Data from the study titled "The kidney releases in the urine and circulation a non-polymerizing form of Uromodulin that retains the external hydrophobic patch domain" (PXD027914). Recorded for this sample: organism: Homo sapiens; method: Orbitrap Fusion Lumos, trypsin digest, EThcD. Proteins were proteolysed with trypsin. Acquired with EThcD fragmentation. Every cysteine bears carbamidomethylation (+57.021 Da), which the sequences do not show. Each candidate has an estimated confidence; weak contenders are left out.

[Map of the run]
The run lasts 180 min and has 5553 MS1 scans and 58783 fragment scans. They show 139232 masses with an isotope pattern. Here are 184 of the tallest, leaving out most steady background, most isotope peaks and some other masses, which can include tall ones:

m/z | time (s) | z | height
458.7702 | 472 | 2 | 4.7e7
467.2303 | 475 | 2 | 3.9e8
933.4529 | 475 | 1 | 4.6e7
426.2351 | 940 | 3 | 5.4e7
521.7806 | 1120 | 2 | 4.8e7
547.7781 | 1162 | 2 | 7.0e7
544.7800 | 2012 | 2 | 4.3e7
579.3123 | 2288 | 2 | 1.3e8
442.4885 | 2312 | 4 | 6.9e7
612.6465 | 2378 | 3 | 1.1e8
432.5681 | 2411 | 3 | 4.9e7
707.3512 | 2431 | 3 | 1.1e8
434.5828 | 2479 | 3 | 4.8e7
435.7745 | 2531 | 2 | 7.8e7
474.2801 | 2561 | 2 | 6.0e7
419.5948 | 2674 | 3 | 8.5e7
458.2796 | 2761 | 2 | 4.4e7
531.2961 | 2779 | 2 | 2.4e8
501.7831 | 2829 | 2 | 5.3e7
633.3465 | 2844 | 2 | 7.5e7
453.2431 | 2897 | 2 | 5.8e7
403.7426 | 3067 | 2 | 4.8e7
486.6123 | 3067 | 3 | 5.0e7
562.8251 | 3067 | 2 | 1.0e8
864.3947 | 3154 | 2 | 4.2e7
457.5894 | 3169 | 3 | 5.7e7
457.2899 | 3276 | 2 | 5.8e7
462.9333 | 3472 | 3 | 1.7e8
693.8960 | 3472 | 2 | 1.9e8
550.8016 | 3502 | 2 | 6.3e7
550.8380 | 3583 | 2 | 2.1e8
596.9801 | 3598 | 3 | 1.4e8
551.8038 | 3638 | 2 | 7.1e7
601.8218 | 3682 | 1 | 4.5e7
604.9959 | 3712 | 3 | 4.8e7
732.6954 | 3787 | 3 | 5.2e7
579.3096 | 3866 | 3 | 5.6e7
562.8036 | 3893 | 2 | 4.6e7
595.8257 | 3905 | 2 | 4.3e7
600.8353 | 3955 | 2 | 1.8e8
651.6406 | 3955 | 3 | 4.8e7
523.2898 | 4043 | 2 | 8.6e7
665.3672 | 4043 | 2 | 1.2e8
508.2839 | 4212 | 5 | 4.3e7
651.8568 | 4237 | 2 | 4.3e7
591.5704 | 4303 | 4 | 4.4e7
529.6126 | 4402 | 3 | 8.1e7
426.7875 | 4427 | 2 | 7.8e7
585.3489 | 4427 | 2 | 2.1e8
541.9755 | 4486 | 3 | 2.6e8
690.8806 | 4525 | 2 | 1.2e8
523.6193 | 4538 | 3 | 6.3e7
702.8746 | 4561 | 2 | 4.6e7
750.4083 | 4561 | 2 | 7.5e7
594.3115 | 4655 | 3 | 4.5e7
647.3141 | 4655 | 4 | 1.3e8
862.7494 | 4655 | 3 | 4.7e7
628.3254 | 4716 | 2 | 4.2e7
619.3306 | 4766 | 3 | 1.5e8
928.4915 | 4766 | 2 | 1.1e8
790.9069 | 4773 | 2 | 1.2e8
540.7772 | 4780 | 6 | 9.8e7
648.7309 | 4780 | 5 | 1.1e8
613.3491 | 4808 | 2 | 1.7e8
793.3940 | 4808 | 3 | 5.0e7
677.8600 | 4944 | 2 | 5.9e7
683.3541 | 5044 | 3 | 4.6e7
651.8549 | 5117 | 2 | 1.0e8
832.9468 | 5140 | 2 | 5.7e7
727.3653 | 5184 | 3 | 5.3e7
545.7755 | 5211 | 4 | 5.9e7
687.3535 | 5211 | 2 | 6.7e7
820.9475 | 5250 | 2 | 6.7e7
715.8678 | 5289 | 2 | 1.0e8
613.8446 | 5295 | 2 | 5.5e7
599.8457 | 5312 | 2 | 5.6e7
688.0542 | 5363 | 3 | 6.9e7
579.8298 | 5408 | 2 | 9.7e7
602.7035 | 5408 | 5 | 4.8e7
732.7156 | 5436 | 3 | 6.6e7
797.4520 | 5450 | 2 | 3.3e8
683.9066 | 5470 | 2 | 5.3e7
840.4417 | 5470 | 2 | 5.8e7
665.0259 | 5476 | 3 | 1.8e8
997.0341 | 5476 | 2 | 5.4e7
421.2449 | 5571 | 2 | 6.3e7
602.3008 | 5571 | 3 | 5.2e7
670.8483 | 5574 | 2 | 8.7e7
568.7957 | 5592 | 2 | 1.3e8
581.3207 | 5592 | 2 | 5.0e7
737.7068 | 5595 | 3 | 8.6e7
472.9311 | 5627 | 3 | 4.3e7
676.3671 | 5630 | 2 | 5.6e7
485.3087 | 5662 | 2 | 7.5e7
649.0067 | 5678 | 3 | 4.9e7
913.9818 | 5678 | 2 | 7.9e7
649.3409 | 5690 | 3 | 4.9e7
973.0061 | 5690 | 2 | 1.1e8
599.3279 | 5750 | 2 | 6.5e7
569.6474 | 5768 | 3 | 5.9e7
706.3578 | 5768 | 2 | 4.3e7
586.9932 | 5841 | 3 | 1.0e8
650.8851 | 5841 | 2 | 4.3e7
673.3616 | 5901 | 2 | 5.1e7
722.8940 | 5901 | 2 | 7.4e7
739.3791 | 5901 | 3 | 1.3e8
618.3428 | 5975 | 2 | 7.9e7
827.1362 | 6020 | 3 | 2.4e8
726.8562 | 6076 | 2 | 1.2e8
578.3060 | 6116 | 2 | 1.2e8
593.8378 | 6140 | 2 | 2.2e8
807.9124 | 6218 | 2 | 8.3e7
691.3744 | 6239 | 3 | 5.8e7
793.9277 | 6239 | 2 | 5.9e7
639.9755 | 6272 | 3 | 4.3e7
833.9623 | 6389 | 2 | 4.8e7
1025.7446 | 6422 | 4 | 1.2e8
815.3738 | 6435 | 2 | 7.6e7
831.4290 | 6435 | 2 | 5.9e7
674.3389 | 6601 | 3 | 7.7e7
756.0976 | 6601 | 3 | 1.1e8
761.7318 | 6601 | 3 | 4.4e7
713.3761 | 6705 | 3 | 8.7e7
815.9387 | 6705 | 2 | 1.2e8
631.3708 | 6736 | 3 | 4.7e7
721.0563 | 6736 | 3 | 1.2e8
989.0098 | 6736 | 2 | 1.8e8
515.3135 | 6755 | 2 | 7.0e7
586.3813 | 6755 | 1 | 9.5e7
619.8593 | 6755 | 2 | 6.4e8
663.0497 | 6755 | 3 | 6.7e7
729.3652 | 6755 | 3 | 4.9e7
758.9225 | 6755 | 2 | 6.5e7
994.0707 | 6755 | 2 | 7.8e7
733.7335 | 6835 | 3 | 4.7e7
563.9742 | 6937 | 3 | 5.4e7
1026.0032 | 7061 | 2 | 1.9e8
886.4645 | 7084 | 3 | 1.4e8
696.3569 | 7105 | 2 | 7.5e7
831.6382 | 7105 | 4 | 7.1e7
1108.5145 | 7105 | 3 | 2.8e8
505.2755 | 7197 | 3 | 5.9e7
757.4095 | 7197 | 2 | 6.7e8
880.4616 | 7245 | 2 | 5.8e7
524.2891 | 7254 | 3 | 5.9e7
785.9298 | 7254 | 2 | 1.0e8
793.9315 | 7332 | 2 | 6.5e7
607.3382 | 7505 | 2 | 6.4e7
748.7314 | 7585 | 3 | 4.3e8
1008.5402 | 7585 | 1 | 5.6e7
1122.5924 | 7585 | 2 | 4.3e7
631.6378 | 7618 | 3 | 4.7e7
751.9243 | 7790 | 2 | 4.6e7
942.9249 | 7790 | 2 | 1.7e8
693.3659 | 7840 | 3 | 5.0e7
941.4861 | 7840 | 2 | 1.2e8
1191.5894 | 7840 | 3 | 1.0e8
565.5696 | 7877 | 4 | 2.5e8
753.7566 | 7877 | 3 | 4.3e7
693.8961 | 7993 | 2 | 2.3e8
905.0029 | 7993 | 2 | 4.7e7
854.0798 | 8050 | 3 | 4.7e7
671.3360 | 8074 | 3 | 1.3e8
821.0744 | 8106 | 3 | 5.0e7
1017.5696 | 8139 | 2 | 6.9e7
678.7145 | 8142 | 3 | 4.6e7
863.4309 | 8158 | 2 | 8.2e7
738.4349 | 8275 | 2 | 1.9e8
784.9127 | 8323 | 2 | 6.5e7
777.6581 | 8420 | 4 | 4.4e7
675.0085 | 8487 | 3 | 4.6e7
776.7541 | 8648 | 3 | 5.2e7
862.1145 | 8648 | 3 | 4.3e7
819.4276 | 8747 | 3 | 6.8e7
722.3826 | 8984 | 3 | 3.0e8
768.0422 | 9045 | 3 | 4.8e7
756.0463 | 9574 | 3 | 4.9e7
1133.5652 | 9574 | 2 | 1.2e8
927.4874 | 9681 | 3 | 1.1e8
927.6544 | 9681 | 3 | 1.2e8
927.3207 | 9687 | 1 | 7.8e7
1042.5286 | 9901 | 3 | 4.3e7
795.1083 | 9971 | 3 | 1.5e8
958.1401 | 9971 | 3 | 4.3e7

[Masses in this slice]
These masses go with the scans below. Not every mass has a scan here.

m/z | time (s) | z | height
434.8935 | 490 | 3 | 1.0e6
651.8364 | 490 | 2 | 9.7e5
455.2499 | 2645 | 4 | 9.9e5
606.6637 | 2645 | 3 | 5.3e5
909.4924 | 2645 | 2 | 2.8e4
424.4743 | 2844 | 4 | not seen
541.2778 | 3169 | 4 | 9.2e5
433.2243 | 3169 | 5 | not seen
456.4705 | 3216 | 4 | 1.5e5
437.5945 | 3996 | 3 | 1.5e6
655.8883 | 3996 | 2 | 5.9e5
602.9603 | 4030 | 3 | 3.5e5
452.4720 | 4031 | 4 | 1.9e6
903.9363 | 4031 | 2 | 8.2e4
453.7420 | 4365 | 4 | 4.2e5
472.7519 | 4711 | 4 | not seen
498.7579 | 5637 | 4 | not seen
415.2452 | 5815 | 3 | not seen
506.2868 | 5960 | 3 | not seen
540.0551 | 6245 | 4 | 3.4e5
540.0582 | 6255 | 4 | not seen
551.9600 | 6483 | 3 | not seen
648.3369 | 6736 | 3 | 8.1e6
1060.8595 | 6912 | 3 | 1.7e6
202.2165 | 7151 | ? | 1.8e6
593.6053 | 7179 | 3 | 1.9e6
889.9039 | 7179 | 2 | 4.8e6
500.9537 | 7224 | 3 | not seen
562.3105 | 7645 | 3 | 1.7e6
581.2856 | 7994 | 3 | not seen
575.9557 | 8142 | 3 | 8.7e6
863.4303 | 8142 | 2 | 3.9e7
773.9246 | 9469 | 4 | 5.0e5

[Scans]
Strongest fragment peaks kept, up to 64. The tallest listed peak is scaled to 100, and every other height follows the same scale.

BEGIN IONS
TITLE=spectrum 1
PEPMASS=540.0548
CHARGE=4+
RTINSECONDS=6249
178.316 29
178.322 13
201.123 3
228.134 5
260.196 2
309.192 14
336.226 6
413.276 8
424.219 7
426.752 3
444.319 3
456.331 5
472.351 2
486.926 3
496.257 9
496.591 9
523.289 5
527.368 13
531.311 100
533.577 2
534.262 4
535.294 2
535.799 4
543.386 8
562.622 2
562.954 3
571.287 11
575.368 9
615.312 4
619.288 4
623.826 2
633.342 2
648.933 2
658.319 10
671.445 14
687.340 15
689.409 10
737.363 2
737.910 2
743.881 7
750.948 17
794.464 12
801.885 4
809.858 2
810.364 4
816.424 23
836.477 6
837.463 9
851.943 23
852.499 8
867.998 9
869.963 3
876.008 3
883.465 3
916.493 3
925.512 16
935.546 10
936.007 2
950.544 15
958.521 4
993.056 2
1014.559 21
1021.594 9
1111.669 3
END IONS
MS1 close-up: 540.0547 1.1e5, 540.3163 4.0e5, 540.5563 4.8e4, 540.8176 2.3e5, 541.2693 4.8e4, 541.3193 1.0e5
Candidate: KYDFSKPYTVSGIQALVLK
P(correct): 99%
Peak assignments:
internal TV	201.12
y2	260.20
c2	309.19
y6++	336.23
c3	424.22
z4	456.33
y4	472.35
b13+++	496.26
b13+++ 13C	496.59
z5	527.37
parent-NH3++++	535.80
y5	543.39
b15+++	562.62
b15+++ 13C	562.95
c4	571.29
b10++	615.31
c10++	623.83
b17+++	633.34
c5	658.32
y6	671.45
b12++	687.34
b13++	743.88
z14++	750.95
z15++	794.46
c14++	816.42
c15++	851.94
z16++	868.00
y16++	876.01
c7	883.47
z17++	925.51
c18++	1014.56
y11-NH3	1111.67

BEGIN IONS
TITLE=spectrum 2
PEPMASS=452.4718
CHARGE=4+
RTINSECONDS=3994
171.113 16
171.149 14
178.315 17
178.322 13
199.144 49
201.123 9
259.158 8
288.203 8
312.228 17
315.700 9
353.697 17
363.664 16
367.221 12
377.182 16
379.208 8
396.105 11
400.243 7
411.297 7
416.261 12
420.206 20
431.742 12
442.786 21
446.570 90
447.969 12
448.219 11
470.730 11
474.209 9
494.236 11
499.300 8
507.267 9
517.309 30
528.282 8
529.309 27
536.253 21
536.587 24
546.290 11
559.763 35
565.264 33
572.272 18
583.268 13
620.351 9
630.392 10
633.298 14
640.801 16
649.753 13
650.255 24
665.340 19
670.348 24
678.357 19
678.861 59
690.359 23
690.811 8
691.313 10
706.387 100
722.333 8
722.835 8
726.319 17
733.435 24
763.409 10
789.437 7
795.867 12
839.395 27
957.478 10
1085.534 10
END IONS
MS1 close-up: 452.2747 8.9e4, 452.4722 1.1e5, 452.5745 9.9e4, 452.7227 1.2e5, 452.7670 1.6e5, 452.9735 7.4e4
Candidate: LSFYHQGMHFDTPVK
P(correct): 99%
Peak assignments:
b2	201.12
parent-H2O++++	447.97
parent-NH3++++	448.22
b8-NH3++	474.21
c4	528.28
y13+++	536.25
y13+++ 13C	536.59
c9++	559.76
y14+++	565.26
z10++	572.27
c10++	633.30
z11++	640.80
c5	665.34
z6	690.36
c11++	690.81
c11++ 13C	691.31
z12++	722.33
z12++ 13C	722.84
z13++	795.87
c14++	839.40
Another precursor seems to contribute: AVLLQFGR/2 at m/z 452.28, with b2 171.11, y3 379.21, y4 507.27, y5 620.35, y6 733.44

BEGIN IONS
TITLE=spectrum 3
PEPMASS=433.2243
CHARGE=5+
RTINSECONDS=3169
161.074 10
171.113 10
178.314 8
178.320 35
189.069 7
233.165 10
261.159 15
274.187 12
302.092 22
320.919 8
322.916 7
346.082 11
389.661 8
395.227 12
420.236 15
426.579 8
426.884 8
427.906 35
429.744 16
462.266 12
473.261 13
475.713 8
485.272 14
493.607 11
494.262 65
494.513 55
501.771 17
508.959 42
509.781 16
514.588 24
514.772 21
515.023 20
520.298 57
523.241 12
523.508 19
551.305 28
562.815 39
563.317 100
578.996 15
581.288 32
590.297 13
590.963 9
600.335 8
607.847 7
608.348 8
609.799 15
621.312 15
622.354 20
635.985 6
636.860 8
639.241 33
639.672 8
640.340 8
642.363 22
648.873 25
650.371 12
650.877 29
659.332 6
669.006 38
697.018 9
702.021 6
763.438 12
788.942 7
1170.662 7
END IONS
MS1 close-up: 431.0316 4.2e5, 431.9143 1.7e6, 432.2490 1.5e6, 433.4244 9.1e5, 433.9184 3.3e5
Candidate: GMCCLRPGIVGVSHNIHVR
P(correct): 99%
Peak assignments:
a2	161.07
b2	189.07
y2	274.19
b6++	389.66
z3	395.23
y13+++	462.27
z8++	473.26
z9++	501.77
z14+++	508.96
y9++	509.78
c14+++	514.59
b9++	523.24
z10++	551.31
c10++	581.29
c16+++	590.30
z11++	607.85
z11++ 13C	608.35
c11++	609.80
z5	622.35
c17+++	635.99
c5	639.24
c12++	659.33
c18+++	669.01
z18+++	697.02

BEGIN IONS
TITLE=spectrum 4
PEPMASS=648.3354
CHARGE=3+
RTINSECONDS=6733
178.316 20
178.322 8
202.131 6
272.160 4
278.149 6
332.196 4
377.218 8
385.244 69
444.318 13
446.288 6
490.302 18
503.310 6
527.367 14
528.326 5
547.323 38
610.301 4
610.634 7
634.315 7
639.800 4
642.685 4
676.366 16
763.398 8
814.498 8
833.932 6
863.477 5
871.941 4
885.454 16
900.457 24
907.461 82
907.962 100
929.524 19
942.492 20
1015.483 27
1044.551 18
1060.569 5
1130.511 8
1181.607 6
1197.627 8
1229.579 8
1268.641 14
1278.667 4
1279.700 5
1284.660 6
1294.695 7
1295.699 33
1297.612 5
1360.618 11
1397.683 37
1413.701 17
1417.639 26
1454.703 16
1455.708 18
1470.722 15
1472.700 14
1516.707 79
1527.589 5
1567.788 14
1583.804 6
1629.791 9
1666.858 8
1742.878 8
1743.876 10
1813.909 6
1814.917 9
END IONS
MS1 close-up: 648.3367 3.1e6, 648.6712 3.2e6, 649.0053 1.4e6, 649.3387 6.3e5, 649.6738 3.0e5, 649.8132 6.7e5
Candidate: YPVIGESHDDVMGVLLAK
P(correct): 99%
Peak assignments:
z2	202.13
c2	278.15
a3	332.20
c3	377.22
y4	444.32
c4	490.30
z5	527.37
c5	547.32
y12-NH3++	634.32
c6	676.37
c7	763.40
z8	814.50
z16++	833.93
c16++	871.94
c8	900.46
c17++	907.46
c17++ 13C	907.96
z9	929.52
c9	1015.48
z10	1044.55
y10	1060.57
c10	1130.51
z11	1181.61
y11	1197.63
c11	1229.58
z12	1268.64
y12	1284.66
c12	1360.62
z13	1397.68
y13	1413.70
c13	1417.64
z14	1454.70
z14+H	1455.71
y14	1470.72
c14	1516.71
z15	1567.79
y15	1583.80
c15	1629.79
z16	1666.86
c16	1742.88
c16 13C	1743.88
c17	1813.91
c17 13C	1814.92

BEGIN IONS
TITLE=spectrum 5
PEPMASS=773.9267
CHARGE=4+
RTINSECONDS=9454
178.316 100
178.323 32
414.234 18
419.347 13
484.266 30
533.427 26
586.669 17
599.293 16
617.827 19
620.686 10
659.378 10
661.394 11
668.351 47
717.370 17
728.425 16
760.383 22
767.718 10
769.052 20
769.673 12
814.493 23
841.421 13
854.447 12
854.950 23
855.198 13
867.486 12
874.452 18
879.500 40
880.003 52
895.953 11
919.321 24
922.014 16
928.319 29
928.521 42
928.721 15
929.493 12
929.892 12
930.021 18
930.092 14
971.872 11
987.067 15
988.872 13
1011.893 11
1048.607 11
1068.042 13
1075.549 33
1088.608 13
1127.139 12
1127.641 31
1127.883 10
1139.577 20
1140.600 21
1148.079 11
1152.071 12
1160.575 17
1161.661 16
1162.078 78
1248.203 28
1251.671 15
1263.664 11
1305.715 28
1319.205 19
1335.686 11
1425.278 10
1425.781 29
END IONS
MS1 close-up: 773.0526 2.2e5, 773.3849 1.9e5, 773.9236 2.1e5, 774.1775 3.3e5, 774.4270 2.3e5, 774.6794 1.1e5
Candidate: YFRDEISPIITPIGLDPTHPFPLLVNK
P(correct): 90%
Peak assignments:
c3	484.27
y16+++	586.67
c4	599.29
b10++	617.83
b11++	668.35
parent-NH3++++	769.67
z7	814.49
c6	841.42
y16++	879.50
y16++ 13C	880.00
z17++	922.01
y17++	930.02
z26+++	971.87
z9	1048.61
z21++	1127.14
z21++ 13C	1127.64
c20++	1140.60
z23++	1248.20
c10	1251.67
z24++	1305.72
c23++	1319.21
b11	1335.69
c25++	1425.28
c25++ 13C	1425.78

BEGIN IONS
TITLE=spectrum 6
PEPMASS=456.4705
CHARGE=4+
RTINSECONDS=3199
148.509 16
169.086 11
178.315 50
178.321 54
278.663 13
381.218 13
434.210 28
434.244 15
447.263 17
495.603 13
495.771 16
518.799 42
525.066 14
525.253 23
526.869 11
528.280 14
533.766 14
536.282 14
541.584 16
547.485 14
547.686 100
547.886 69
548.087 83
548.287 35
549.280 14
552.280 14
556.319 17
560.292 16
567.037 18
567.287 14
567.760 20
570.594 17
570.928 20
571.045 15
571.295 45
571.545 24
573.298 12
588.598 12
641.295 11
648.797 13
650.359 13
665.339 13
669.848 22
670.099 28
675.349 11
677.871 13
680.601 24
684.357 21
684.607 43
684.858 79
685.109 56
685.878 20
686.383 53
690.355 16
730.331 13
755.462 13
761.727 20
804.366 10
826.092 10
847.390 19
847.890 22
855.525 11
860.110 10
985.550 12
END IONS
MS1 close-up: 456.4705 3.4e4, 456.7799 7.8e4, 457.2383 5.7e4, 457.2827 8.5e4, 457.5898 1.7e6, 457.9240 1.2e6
Against scan 2, this peptide measures about 15.99 Da heavier. The peaks in common include that scan's c4, c5 and z6. Moved by the same mass, divided by the ion's charge: that scan's c9++ to 567.76, c10++ to 641.30, c14++ to 847.39, y13+++ to 541.58, y14+++ to 570.59.
Candidate: LSFYHQGM[Oxidation]HFDTPVK
P(correct): 90%
Peak assignments:
c4	528.28
y13+++	541.58
c9++	567.76
y14+++	570.59
y14+++ 13C	570.93
c10++	641.30
z11++	648.80
c5	665.34
z6	690.36
z12++	730.33
c14++	847.39
c14++ 13C	847.89

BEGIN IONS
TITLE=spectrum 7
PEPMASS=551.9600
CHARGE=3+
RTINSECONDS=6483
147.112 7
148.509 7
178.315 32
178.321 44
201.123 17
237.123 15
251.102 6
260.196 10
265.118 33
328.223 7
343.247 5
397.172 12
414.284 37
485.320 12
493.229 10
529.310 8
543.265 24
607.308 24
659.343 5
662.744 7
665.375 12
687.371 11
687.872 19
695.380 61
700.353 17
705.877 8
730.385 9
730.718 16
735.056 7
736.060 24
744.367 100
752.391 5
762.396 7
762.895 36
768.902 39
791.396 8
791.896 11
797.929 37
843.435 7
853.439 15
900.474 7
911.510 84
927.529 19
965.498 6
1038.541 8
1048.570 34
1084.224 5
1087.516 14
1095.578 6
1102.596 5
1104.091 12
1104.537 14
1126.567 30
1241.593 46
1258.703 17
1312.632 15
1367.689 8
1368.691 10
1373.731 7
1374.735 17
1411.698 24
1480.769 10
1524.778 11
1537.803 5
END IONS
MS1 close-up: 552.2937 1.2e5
Candidate: TYDIPHVWPDAVLK
P(correct): 99%
Peak assignments:
y1	147.11
a2	237.12
y2	260.20
b2	265.12
z3	343.25
c3	397.17
z4	414.28
b4	493.23
z5	529.31
c5	607.31
z12++	687.37
z12++ 13C	687.87
y12++	695.38
c6	744.37
c13++	762.90
z13++	768.90
c7	843.44
z8	911.51
y8	927.53
z9	1048.57
c9	1126.57
c10	1241.59
z11	1258.70
c11	1312.63
z12	1373.73
z12+H	1374.74
c12	1411.70
c13	1524.78
z13+H	1537.80

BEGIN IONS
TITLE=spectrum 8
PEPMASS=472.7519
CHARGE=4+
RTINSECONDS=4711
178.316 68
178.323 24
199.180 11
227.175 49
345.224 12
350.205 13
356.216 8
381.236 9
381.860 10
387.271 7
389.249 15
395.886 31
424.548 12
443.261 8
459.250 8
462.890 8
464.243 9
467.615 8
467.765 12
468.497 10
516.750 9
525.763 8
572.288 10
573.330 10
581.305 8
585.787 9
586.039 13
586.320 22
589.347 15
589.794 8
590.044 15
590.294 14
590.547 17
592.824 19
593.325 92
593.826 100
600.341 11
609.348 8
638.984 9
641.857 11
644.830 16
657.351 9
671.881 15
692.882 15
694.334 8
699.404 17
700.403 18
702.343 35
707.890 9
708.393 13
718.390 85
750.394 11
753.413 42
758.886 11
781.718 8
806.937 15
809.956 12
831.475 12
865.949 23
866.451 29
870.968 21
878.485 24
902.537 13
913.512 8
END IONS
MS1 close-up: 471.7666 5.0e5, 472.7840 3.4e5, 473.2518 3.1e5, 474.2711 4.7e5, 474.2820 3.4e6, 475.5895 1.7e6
Candidate: unknown

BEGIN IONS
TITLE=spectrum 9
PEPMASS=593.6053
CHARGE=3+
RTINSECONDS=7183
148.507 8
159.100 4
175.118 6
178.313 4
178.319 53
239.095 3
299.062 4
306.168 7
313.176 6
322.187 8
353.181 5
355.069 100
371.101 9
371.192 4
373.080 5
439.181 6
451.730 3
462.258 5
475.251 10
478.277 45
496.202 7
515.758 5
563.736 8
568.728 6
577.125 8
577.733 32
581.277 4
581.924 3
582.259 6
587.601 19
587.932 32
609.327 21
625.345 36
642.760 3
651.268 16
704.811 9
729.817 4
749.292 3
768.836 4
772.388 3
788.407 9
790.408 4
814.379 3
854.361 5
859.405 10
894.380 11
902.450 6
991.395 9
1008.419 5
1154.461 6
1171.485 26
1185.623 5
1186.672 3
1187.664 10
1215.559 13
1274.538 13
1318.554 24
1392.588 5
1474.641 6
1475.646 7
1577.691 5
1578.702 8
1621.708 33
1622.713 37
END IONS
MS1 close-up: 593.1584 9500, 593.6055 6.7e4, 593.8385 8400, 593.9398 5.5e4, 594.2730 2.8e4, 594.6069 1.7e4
Candidate: ELQSCMQNYFGVFR
P(correct): 99%
Peak assignments:
z1	159.10
y1	175.12
z2	306.17
y5++	313.18
y2	322.19
b3-H2O	353.18
b3	371.19
y7++	451.73
z4	462.26
c4	475.25
y4	478.28
y8++	515.76
y9++	581.28
parent-H2O+++	587.60
parent-NH3+++	587.93
z5	609.33
y5	625.35
y11++	704.81
b6	749.29
y12++	768.84
z6	772.39
y6	788.41
c7	894.38
y7	902.45
b8	991.40
c8	1008.42
b9	1154.46
c9	1171.49
c10	1318.55
z11	1392.59
c12	1474.64
c12 13C	1475.65
c13	1621.71
c13 13C	1622.71

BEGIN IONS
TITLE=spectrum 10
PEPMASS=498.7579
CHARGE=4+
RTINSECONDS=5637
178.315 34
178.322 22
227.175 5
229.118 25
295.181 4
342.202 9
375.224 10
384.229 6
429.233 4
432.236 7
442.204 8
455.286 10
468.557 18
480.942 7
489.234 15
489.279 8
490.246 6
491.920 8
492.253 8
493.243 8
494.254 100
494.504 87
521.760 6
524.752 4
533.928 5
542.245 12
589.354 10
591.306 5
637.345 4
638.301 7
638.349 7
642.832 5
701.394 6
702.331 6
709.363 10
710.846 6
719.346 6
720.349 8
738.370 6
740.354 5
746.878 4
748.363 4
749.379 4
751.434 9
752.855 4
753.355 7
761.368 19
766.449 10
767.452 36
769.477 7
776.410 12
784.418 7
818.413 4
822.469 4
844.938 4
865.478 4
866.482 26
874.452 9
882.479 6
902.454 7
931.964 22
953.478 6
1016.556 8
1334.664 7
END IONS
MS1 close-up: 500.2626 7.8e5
Candidate: ATDHIPGMHAMIQTLIDK
P(correct): 99%
Peak assignments:
internal LI	227.18
internal ID	229.12
y5++	295.18
internal LID	342.20
y3	375.22
c4	442.20
b13+++	468.56
c9++	489.23
parent-H2O++++	494.25
parent-NH3++++	494.50
c10++	524.75
y5	589.35
b12++	638.30
z11++	642.83
z6	701.39
b13++	702.33
c7	709.36
c13++	710.85
b14++	752.86
b14++ 13C	753.36
c14++	761.37
z14++	776.41
y14++	784.42
z15++	844.94
c16++	874.45
z16++	902.45
c17++	931.96
z9	1016.56

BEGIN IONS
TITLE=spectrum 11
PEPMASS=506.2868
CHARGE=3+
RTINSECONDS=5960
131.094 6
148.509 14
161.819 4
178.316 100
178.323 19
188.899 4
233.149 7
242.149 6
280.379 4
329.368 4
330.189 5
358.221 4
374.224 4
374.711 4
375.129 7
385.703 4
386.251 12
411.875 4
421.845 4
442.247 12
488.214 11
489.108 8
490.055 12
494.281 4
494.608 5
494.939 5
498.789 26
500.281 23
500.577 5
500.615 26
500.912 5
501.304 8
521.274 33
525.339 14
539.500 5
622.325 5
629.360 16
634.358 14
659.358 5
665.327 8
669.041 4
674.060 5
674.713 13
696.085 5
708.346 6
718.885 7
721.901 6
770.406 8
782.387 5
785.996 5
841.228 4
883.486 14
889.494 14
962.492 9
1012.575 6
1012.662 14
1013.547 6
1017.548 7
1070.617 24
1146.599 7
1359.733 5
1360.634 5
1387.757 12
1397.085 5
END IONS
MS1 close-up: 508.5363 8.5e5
Candidate: QILEQTGLLGM[Oxidation]IGK
P(correct): 99%
Peak assignments:
z1	131.09
b2	242.15
y7++	374.22
parent-H2O+++	500.28
parent-H2O+++ 13C	500.62
c4	501.30
y5	521.27
c5	629.36
y6	634.36
b7	770.41
b8	883.49
z9	889.49
z10	1017.55
c10	1070.62
z11	1146.60
c13	1387.76

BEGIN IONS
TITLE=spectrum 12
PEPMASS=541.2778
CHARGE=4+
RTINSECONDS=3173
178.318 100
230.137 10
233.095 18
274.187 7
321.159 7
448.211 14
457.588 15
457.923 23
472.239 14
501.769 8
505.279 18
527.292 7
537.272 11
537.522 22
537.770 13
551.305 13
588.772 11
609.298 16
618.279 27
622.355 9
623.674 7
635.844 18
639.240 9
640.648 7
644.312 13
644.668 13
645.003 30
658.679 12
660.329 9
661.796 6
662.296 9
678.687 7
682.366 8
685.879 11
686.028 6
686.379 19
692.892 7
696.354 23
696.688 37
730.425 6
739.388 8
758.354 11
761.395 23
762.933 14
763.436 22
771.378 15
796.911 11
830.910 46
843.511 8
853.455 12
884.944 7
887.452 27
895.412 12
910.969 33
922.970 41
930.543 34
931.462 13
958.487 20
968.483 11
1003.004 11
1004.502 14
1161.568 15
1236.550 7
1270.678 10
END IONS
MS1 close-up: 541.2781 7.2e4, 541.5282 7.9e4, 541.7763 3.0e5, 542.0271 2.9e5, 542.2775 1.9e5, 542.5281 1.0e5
Same neutral mass as scan 3, at another charge and at about the same time. Shared peaks include scan 3's c5, y2, z5, z9++ and z10++.
Candidate: GMCCLRPGIVGVSHNIHVR
P(correct): 90%
Peak assignments:
y2	274.19
z9++	501.77
z10++	551.31
z5	622.36
c5	639.24
y17+++	658.68
y13++	692.89
z14++	762.93
z14++ 13C	763.44
c14++	771.38
c16++	884.94
c18++	1003.00
c10	1161.57

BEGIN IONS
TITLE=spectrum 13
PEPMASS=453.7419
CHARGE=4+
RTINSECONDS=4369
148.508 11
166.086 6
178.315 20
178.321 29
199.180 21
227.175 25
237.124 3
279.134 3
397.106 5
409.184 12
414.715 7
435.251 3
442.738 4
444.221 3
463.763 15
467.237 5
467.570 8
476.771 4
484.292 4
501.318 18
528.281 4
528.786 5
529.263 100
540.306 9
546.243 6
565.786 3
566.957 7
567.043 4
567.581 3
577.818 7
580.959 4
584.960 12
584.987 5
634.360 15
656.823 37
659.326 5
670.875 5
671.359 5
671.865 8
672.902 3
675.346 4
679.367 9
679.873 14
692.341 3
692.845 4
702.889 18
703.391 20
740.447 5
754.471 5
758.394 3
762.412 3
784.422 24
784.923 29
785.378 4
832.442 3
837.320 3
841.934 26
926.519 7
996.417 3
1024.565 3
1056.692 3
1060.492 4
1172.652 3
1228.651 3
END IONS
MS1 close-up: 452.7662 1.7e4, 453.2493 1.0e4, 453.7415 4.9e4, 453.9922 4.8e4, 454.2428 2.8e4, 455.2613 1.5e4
Candidate: LLWARPDGEVLHYDK
P(correct): 99%
Peak assignments:
a2	199.18
b2	227.18
z3	409.18
c7++	435.25
z7++	444.22
c8++	463.76
y12+++	467.24
y12+++ 13C	467.57
b4	484.29
c4	501.32
c9++	528.28
c9++ 13C	528.79
y13+++	529.26
z4	546.24
y14+++	566.96
c10++	577.82
c11++	634.36
z11++	656.82
z5	659.33
y5	675.35
z12++	692.34
z12++ 13C	692.85
c12++	702.89
c12++ 13C	703.39
c6	754.47
z6	758.39
c13++	784.42
c13++ 13C	784.92
z13++	785.38
c14++	841.93
c8	926.52
z9+H	1060.49

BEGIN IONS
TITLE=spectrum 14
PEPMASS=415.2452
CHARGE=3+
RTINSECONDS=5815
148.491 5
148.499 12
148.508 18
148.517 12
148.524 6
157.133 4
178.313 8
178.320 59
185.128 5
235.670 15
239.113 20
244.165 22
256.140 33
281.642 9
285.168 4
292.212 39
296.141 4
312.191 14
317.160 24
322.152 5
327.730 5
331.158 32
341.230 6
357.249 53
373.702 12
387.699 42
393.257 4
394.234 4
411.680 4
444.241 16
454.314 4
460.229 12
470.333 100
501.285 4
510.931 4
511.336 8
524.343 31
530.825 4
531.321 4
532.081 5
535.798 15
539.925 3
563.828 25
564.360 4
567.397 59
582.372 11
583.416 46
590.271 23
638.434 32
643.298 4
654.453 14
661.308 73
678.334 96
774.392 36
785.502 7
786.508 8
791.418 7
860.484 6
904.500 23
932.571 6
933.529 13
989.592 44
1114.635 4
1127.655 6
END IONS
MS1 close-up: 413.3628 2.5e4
Candidate: THGFFALIIPK
P(correct): 99%
Peak assignments:
internal AL-CO	157.13
internal AL	185.13
y4++	235.67
b2	239.11
y2	244.17
c2	256.14
y5++	292.21
b6-H2O++	322.15
y6++	327.73
b6++	331.16
z3	341.23
y3	357.25
b7++	387.70
z7++	393.26
b8++	444.24
z4	454.31
c4	460.23
y4	470.33
z10++	563.83
z5	567.40
y5	583.42
b5	590.27
z6	638.43
b6-H2O	643.30
y6	654.45
b6	661.31
c6	678.33
b7	774.39
z7	785.50
z7+H	786.51
c7	791.42
c8	904.50
z8	932.57
z9	989.59
c10	1114.64
z10+H	1127.66

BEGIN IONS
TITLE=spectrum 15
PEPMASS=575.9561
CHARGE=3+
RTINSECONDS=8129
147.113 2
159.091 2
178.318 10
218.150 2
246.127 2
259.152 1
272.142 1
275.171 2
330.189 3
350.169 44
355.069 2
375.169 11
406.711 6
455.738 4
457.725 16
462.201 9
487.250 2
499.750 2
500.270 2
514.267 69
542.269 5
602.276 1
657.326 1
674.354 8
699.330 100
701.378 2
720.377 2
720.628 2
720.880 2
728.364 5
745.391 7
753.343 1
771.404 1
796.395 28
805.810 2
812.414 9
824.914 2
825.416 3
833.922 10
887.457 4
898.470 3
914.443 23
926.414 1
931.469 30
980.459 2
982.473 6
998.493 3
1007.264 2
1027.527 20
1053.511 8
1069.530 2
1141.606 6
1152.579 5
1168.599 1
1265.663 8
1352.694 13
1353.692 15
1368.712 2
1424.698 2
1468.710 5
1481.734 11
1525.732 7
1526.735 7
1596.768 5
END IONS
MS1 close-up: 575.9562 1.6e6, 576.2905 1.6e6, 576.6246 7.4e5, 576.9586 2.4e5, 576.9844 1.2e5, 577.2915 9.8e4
Candidate: MPESLVAWLPDPDGAK
P(correct): 99%
Peak assignments:
y1	147.11
immonium W	159.09
y2	218.15
c2	246.13
z3	259.15
y3	275.17
y7++	350.17
c3	375.17
y8++	406.71
c4	462.20
y5	487.25
y9++	499.75
y6	602.28
b6	657.33
c6	674.35
y7	699.33
b7	728.36
c7	745.39
z8	796.40
y8	812.41
b8	914.44
c8	931.47
z9	982.47
y9	998.49
b9	1027.53
z10	1053.51
y10	1069.53
c10	1141.61
z11	1152.58
y11	1168.60
z12	1265.66
z13	1352.69
c12	1353.69
y13	1368.71
c13	1468.71
z14	1481.73
c14	1525.73
c14 13C	1526.74
c15	1596.77

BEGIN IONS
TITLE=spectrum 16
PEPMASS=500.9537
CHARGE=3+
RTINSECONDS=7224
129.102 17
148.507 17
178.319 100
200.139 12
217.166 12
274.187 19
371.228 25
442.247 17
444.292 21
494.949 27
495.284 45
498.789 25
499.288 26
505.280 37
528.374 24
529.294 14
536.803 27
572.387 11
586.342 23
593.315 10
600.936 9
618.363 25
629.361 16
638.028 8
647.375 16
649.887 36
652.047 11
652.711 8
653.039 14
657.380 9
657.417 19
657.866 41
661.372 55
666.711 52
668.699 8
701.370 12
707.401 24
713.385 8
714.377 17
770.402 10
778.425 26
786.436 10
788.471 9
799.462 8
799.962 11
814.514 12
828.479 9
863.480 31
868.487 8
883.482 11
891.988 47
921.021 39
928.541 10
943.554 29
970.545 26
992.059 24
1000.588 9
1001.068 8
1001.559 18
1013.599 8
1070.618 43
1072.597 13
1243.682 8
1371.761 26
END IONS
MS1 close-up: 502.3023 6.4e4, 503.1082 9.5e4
Relative to scan 11, the neutral mass is about 16.00 Da lighter. Shared peaks include scan 11's b7, b8, c5 and c10. Moved by the same mass: scan 11's c13 to 1371.76, y5 to 505.28, y6 to 618.36, z10 to 1001.56.
Candidate: QILEQTGLLGMIGK
P(correct): 99%
Peak assignments:
y1-H2O	129.10
parent-H2O+++	494.95
parent-H2O+++ 13C	495.28
y5	505.28
y6	618.36
c5	629.36
b6	713.39
b7	770.40
y8	788.47
b8	883.48
z10	1001.56
c9	1013.60
c10	1070.62
z12	1243.68
c13	1371.76

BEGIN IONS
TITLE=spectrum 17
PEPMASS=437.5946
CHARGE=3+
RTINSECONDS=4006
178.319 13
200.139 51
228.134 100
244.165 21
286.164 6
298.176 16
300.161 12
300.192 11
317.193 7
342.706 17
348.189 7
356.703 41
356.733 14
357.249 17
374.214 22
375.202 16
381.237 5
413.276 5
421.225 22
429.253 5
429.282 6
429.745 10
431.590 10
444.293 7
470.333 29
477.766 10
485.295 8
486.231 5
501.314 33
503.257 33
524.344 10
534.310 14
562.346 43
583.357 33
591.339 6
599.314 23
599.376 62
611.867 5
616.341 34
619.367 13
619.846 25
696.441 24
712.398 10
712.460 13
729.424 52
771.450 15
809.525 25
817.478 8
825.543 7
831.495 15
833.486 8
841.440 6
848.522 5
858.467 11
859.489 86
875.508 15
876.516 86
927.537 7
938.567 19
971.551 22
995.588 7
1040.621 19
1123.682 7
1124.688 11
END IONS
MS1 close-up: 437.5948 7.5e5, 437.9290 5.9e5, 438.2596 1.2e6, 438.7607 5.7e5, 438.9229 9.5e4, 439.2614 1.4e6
Candidate: GNKGELLEILPK
P(correct): 99%
Peak assignments:
y2	244.17
y5++	300.19
c3	317.19
b7-NH3++	348.19
b7++	356.70
y6++	356.73
y3	357.25
c4	374.21
y7++	413.28
b8++	421.23
parent-H2O+++	431.59
y4	470.33
b9++	477.77
b5	486.23
c5	503.26
b10++	534.31
z10++	562.35
z5	583.36
b6	599.31
y5	599.38
c6	616.34
z11++	619.37
z6	696.44
b7	712.40
y6	712.46
c7	729.42
z7	809.53
y7	825.54
b8	841.44
c8	858.47
z8	938.57
c9	971.55
z9	995.59
z10	1123.68
z10+H	1124.69

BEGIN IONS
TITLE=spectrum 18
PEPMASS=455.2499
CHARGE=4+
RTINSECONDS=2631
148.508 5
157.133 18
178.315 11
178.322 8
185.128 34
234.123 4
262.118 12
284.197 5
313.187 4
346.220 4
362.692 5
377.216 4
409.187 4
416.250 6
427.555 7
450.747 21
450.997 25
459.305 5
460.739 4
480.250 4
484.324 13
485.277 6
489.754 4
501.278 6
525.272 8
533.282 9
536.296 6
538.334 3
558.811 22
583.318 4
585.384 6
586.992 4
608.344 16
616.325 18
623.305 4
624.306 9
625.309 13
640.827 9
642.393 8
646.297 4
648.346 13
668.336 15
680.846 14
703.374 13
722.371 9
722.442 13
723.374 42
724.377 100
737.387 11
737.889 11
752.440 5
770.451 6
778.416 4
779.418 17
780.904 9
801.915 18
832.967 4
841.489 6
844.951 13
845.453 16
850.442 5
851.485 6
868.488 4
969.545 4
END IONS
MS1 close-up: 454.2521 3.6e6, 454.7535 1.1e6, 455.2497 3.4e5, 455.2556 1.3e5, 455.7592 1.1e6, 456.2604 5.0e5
Candidate: AKIPGASQAQFDELSKK
P(correct): 99%
Peak assignments:
b7++	313.19
z3	346.22
b8++	377.22
y11+++	427.56
parent-H2O++++	450.75
parent-NH3++++	451.00
z4	459.31
c5	484.32
c10++	485.28
z8++	489.75
z9++	525.27
y9++	533.28
b6	538.33
c11++	558.81
b7-NH3	608.34
c12++	616.33
y11++	640.83
c7	642.39
z12++	668.34
c13++	680.85
z6	703.37
c14++	737.39
c14++ 13C	737.89
c8	770.45
c15++	780.90
z15++	801.92
c9	841.49
c16++	844.95
c16++ 13C	845.45
z7	850.44
c10	969.55

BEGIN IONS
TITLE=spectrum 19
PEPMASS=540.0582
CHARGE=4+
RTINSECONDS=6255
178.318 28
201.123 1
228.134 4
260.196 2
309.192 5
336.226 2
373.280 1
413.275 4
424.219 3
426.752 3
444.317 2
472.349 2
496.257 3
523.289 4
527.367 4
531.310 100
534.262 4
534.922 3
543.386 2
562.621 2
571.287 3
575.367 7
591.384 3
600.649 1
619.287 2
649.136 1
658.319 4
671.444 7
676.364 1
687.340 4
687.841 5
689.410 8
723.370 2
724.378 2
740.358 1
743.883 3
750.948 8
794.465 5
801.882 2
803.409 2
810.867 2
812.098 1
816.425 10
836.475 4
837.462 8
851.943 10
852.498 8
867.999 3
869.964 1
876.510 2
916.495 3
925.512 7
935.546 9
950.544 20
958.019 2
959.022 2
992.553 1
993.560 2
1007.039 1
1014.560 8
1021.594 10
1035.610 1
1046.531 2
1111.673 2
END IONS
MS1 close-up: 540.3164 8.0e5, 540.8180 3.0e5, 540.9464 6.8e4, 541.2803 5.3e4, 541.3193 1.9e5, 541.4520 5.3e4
The same precursor as scan 1 and at about the same time. The peaks in common include scan 1's y5, y6, y6++, z5, z14++, z15++, z16++ and z17++.
Candidate: KYDFSKPYTVSGIQALVLK
P(correct): 90%
Peak assignments:
y2	260.20
c2	309.19
y6++	336.23
c3	424.22
y4	472.35
b13+++	496.26
z5	527.37
y5	543.39
b15+++	562.62
c4	571.29
c5	658.32
y6	671.44
b12++	687.34
b12++ 13C	687.84
b13++	743.88
z14++	750.95
z15++	794.47
c14++	816.43
c15++	851.94
z16++	868.00
z17++	925.51
c17++	958.02
z18++	1007.04
c18++	1014.56
c8	1046.53
y11-NH3	1111.67
Another precursor seems to contribute: QVFNFALLK/2 at m/z 540.32, with b2 228.13, y3 373.28, y4 444.32, y5 591.38, y7 852.50

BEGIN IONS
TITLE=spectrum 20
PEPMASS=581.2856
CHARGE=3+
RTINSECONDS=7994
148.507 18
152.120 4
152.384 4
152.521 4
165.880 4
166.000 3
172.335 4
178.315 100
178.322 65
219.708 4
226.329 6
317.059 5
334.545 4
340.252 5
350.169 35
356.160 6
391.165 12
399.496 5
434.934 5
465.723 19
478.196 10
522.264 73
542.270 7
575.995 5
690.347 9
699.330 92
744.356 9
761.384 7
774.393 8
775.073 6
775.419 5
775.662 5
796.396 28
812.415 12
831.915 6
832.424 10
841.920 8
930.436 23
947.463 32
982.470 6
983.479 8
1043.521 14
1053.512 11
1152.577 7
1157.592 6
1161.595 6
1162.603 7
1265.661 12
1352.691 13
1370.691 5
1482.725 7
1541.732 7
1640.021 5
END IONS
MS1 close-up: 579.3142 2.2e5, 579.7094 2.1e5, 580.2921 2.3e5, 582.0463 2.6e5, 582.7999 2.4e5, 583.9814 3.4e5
Compared with scan 15, the neutral mass is about 15.99 Da heavier. Shared peaks include that scan's y7++, y8, z8, z9, z10, z11, z12 and z13. Moved by the same mass: scan 15's b7 to 744.36, b8 to 930.44, b9 to 1043.52, c3 to 391.17, c4 to 478.20.
Candidate: M[Oxidation]PESLVAWLPDPDGAK
P(correct): 99%
Peak assignments:
y7++	350.17
c3	391.17
c4	478.20
c6	690.35
y7	699.33
b7	744.36
c7	761.38
z8	796.40
y8	812.42
b8	930.44
c8	947.46
z9	982.47
z9+H	983.48
b9	1043.52
z10	1053.51
z11	1152.58
c10	1157.59
z12	1265.66
z13	1352.69
c14	1541.73

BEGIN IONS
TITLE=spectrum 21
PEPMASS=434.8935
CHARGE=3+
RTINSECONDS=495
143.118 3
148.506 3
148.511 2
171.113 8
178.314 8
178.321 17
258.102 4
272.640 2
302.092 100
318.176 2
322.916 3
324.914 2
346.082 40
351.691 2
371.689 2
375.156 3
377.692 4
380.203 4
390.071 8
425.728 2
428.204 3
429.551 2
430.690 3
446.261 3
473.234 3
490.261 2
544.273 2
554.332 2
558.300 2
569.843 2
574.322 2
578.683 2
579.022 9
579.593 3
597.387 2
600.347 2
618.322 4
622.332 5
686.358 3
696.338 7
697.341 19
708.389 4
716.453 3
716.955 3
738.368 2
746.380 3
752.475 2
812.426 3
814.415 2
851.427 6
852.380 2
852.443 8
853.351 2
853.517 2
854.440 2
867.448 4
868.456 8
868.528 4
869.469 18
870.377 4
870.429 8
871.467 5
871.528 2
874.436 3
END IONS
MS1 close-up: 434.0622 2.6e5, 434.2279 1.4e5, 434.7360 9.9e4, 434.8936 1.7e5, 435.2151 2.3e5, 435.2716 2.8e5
Candidate: DKGTAAGQQDIAK
P(correct): 90%
Peak assignments:
b6++	272.64
c3	318.18
y6++	351.69
y7-NH3++	371.69
y7++	380.20
y4	446.26
b5	473.23
c5	490.26
b6	544.27
z5	558.30
y5	574.32
c7	618.32
z6	686.36
c8	746.38
y8-H2O	812.43
z8	814.42
c9	874.44

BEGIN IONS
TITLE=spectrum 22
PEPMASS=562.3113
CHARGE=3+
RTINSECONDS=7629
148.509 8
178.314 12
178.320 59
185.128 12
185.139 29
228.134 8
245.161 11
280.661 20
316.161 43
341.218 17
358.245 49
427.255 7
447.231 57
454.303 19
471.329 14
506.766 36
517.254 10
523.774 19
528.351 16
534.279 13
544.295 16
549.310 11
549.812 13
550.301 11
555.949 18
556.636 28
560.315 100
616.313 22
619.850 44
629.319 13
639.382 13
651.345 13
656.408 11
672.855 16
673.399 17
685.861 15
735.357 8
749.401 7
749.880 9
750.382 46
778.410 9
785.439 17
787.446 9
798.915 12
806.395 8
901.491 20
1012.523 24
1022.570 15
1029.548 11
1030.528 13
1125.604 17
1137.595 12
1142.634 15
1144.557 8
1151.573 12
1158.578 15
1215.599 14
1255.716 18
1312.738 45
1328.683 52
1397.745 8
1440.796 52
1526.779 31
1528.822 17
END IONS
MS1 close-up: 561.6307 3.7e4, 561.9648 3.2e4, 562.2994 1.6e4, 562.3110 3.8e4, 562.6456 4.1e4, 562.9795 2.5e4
Candidate: LNILGQMNQIIGQSR
P(correct): 99%
Peak assignments:
b2	228.13
c2	245.16
y5++	280.66
b3	341.22
c3	358.25
y4	447.23
b4	454.30
c4	471.33
y9++	523.77
c5	528.35
z5	544.30
parent-NH3+++	556.64
y5	560.32
y11++	616.31
b6	639.38
c6	656.41
y12++	672.86
y6	673.40
z14++	778.41
z7	785.44
c7	787.45
c8	901.49
b9	1012.52
c9	1029.55
z9	1030.53
b10	1125.60
c10	1142.63
z10	1158.58
z11	1215.60
c11	1255.72
c12	1312.74
z12	1328.68
c13	1440.80

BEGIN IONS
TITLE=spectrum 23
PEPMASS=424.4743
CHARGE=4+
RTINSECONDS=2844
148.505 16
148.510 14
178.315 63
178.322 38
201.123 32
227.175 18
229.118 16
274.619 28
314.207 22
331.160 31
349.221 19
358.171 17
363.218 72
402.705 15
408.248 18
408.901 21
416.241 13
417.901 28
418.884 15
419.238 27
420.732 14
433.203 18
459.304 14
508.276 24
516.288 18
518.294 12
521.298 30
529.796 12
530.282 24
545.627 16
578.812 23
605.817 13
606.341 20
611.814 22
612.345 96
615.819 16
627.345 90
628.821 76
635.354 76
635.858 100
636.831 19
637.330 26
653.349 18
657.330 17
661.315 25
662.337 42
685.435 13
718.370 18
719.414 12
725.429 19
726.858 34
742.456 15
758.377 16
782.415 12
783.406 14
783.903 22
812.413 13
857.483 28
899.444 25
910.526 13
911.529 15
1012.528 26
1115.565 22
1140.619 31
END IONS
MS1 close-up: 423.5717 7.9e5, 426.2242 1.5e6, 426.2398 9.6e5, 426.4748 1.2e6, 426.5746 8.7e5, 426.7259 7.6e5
Candidate: DKSLHAFDKYTELK
P(correct): 90%
Peak assignments:
b3	331.16
c9++	530.28
c10++	611.81
z5	637.33
y5	653.35
c11++	662.34
z12++	718.37
c12++	726.86
z13++	782.42
c13++	783.41
c13++ 13C	783.90

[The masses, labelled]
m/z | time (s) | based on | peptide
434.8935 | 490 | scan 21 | DKGTAAGQQDIAK
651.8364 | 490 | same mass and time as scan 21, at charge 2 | DKGTAAGQQDIAK
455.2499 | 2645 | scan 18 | AKIPGASQAQFDELSKK
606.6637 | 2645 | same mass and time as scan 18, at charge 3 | AKIPGASQAQFDELSKK
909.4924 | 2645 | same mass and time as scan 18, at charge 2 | AKIPGASQAQFDELSKK
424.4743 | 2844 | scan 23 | DKSLHAFDKYTELK
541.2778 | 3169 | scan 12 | GMCCLRPGIVGVSHNIHVR
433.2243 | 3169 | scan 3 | GMCCLRPGIVGVSHNIHVR
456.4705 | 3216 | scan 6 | LSFYHQGM[Oxidation]HFDTPVK
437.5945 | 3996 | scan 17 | GNKGELLEILPK
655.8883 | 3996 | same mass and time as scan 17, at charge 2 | GNKGELLEILPK
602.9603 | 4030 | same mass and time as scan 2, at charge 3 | LSFYHQGMHFDTPVK
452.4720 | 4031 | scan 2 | LSFYHQGMHFDTPVK
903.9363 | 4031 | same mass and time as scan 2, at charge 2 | LSFYHQGMHFDTPVK
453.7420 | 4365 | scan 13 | LLWARPDGEVLHYDK
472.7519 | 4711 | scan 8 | not assigned
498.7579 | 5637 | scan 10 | ATDHIPGMHAMIQTLIDK
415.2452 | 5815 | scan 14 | THGFFALIIPK
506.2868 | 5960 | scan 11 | QILEQTGLLGM[Oxidation]IGK
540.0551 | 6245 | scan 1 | KYDFSKPYTVSGIQALVLK
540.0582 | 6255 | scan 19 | KYDFSKPYTVSGIQALVLK
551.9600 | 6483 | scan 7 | TYDIPHVWPDAVLK
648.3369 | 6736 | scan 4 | YPVIGESHDDVMGVLLAK
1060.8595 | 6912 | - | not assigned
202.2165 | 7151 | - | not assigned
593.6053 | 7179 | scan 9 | ELQSCMQNYFGVFR
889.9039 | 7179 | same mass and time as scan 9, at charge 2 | ELQSCMQNYFGVFR
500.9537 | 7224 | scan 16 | QILEQTGLLGMIGK
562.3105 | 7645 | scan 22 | LNILGQMNQIIGQSR
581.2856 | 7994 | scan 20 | M[Oxidation]PESLVAWLPDPDGAK
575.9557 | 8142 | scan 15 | MPESLVAWLPDPDGAK
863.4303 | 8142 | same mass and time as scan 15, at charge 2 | MPESLVAWLPDPDGAK
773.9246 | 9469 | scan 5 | YFRDEISPIITPIGLDPTHPFPLLVNK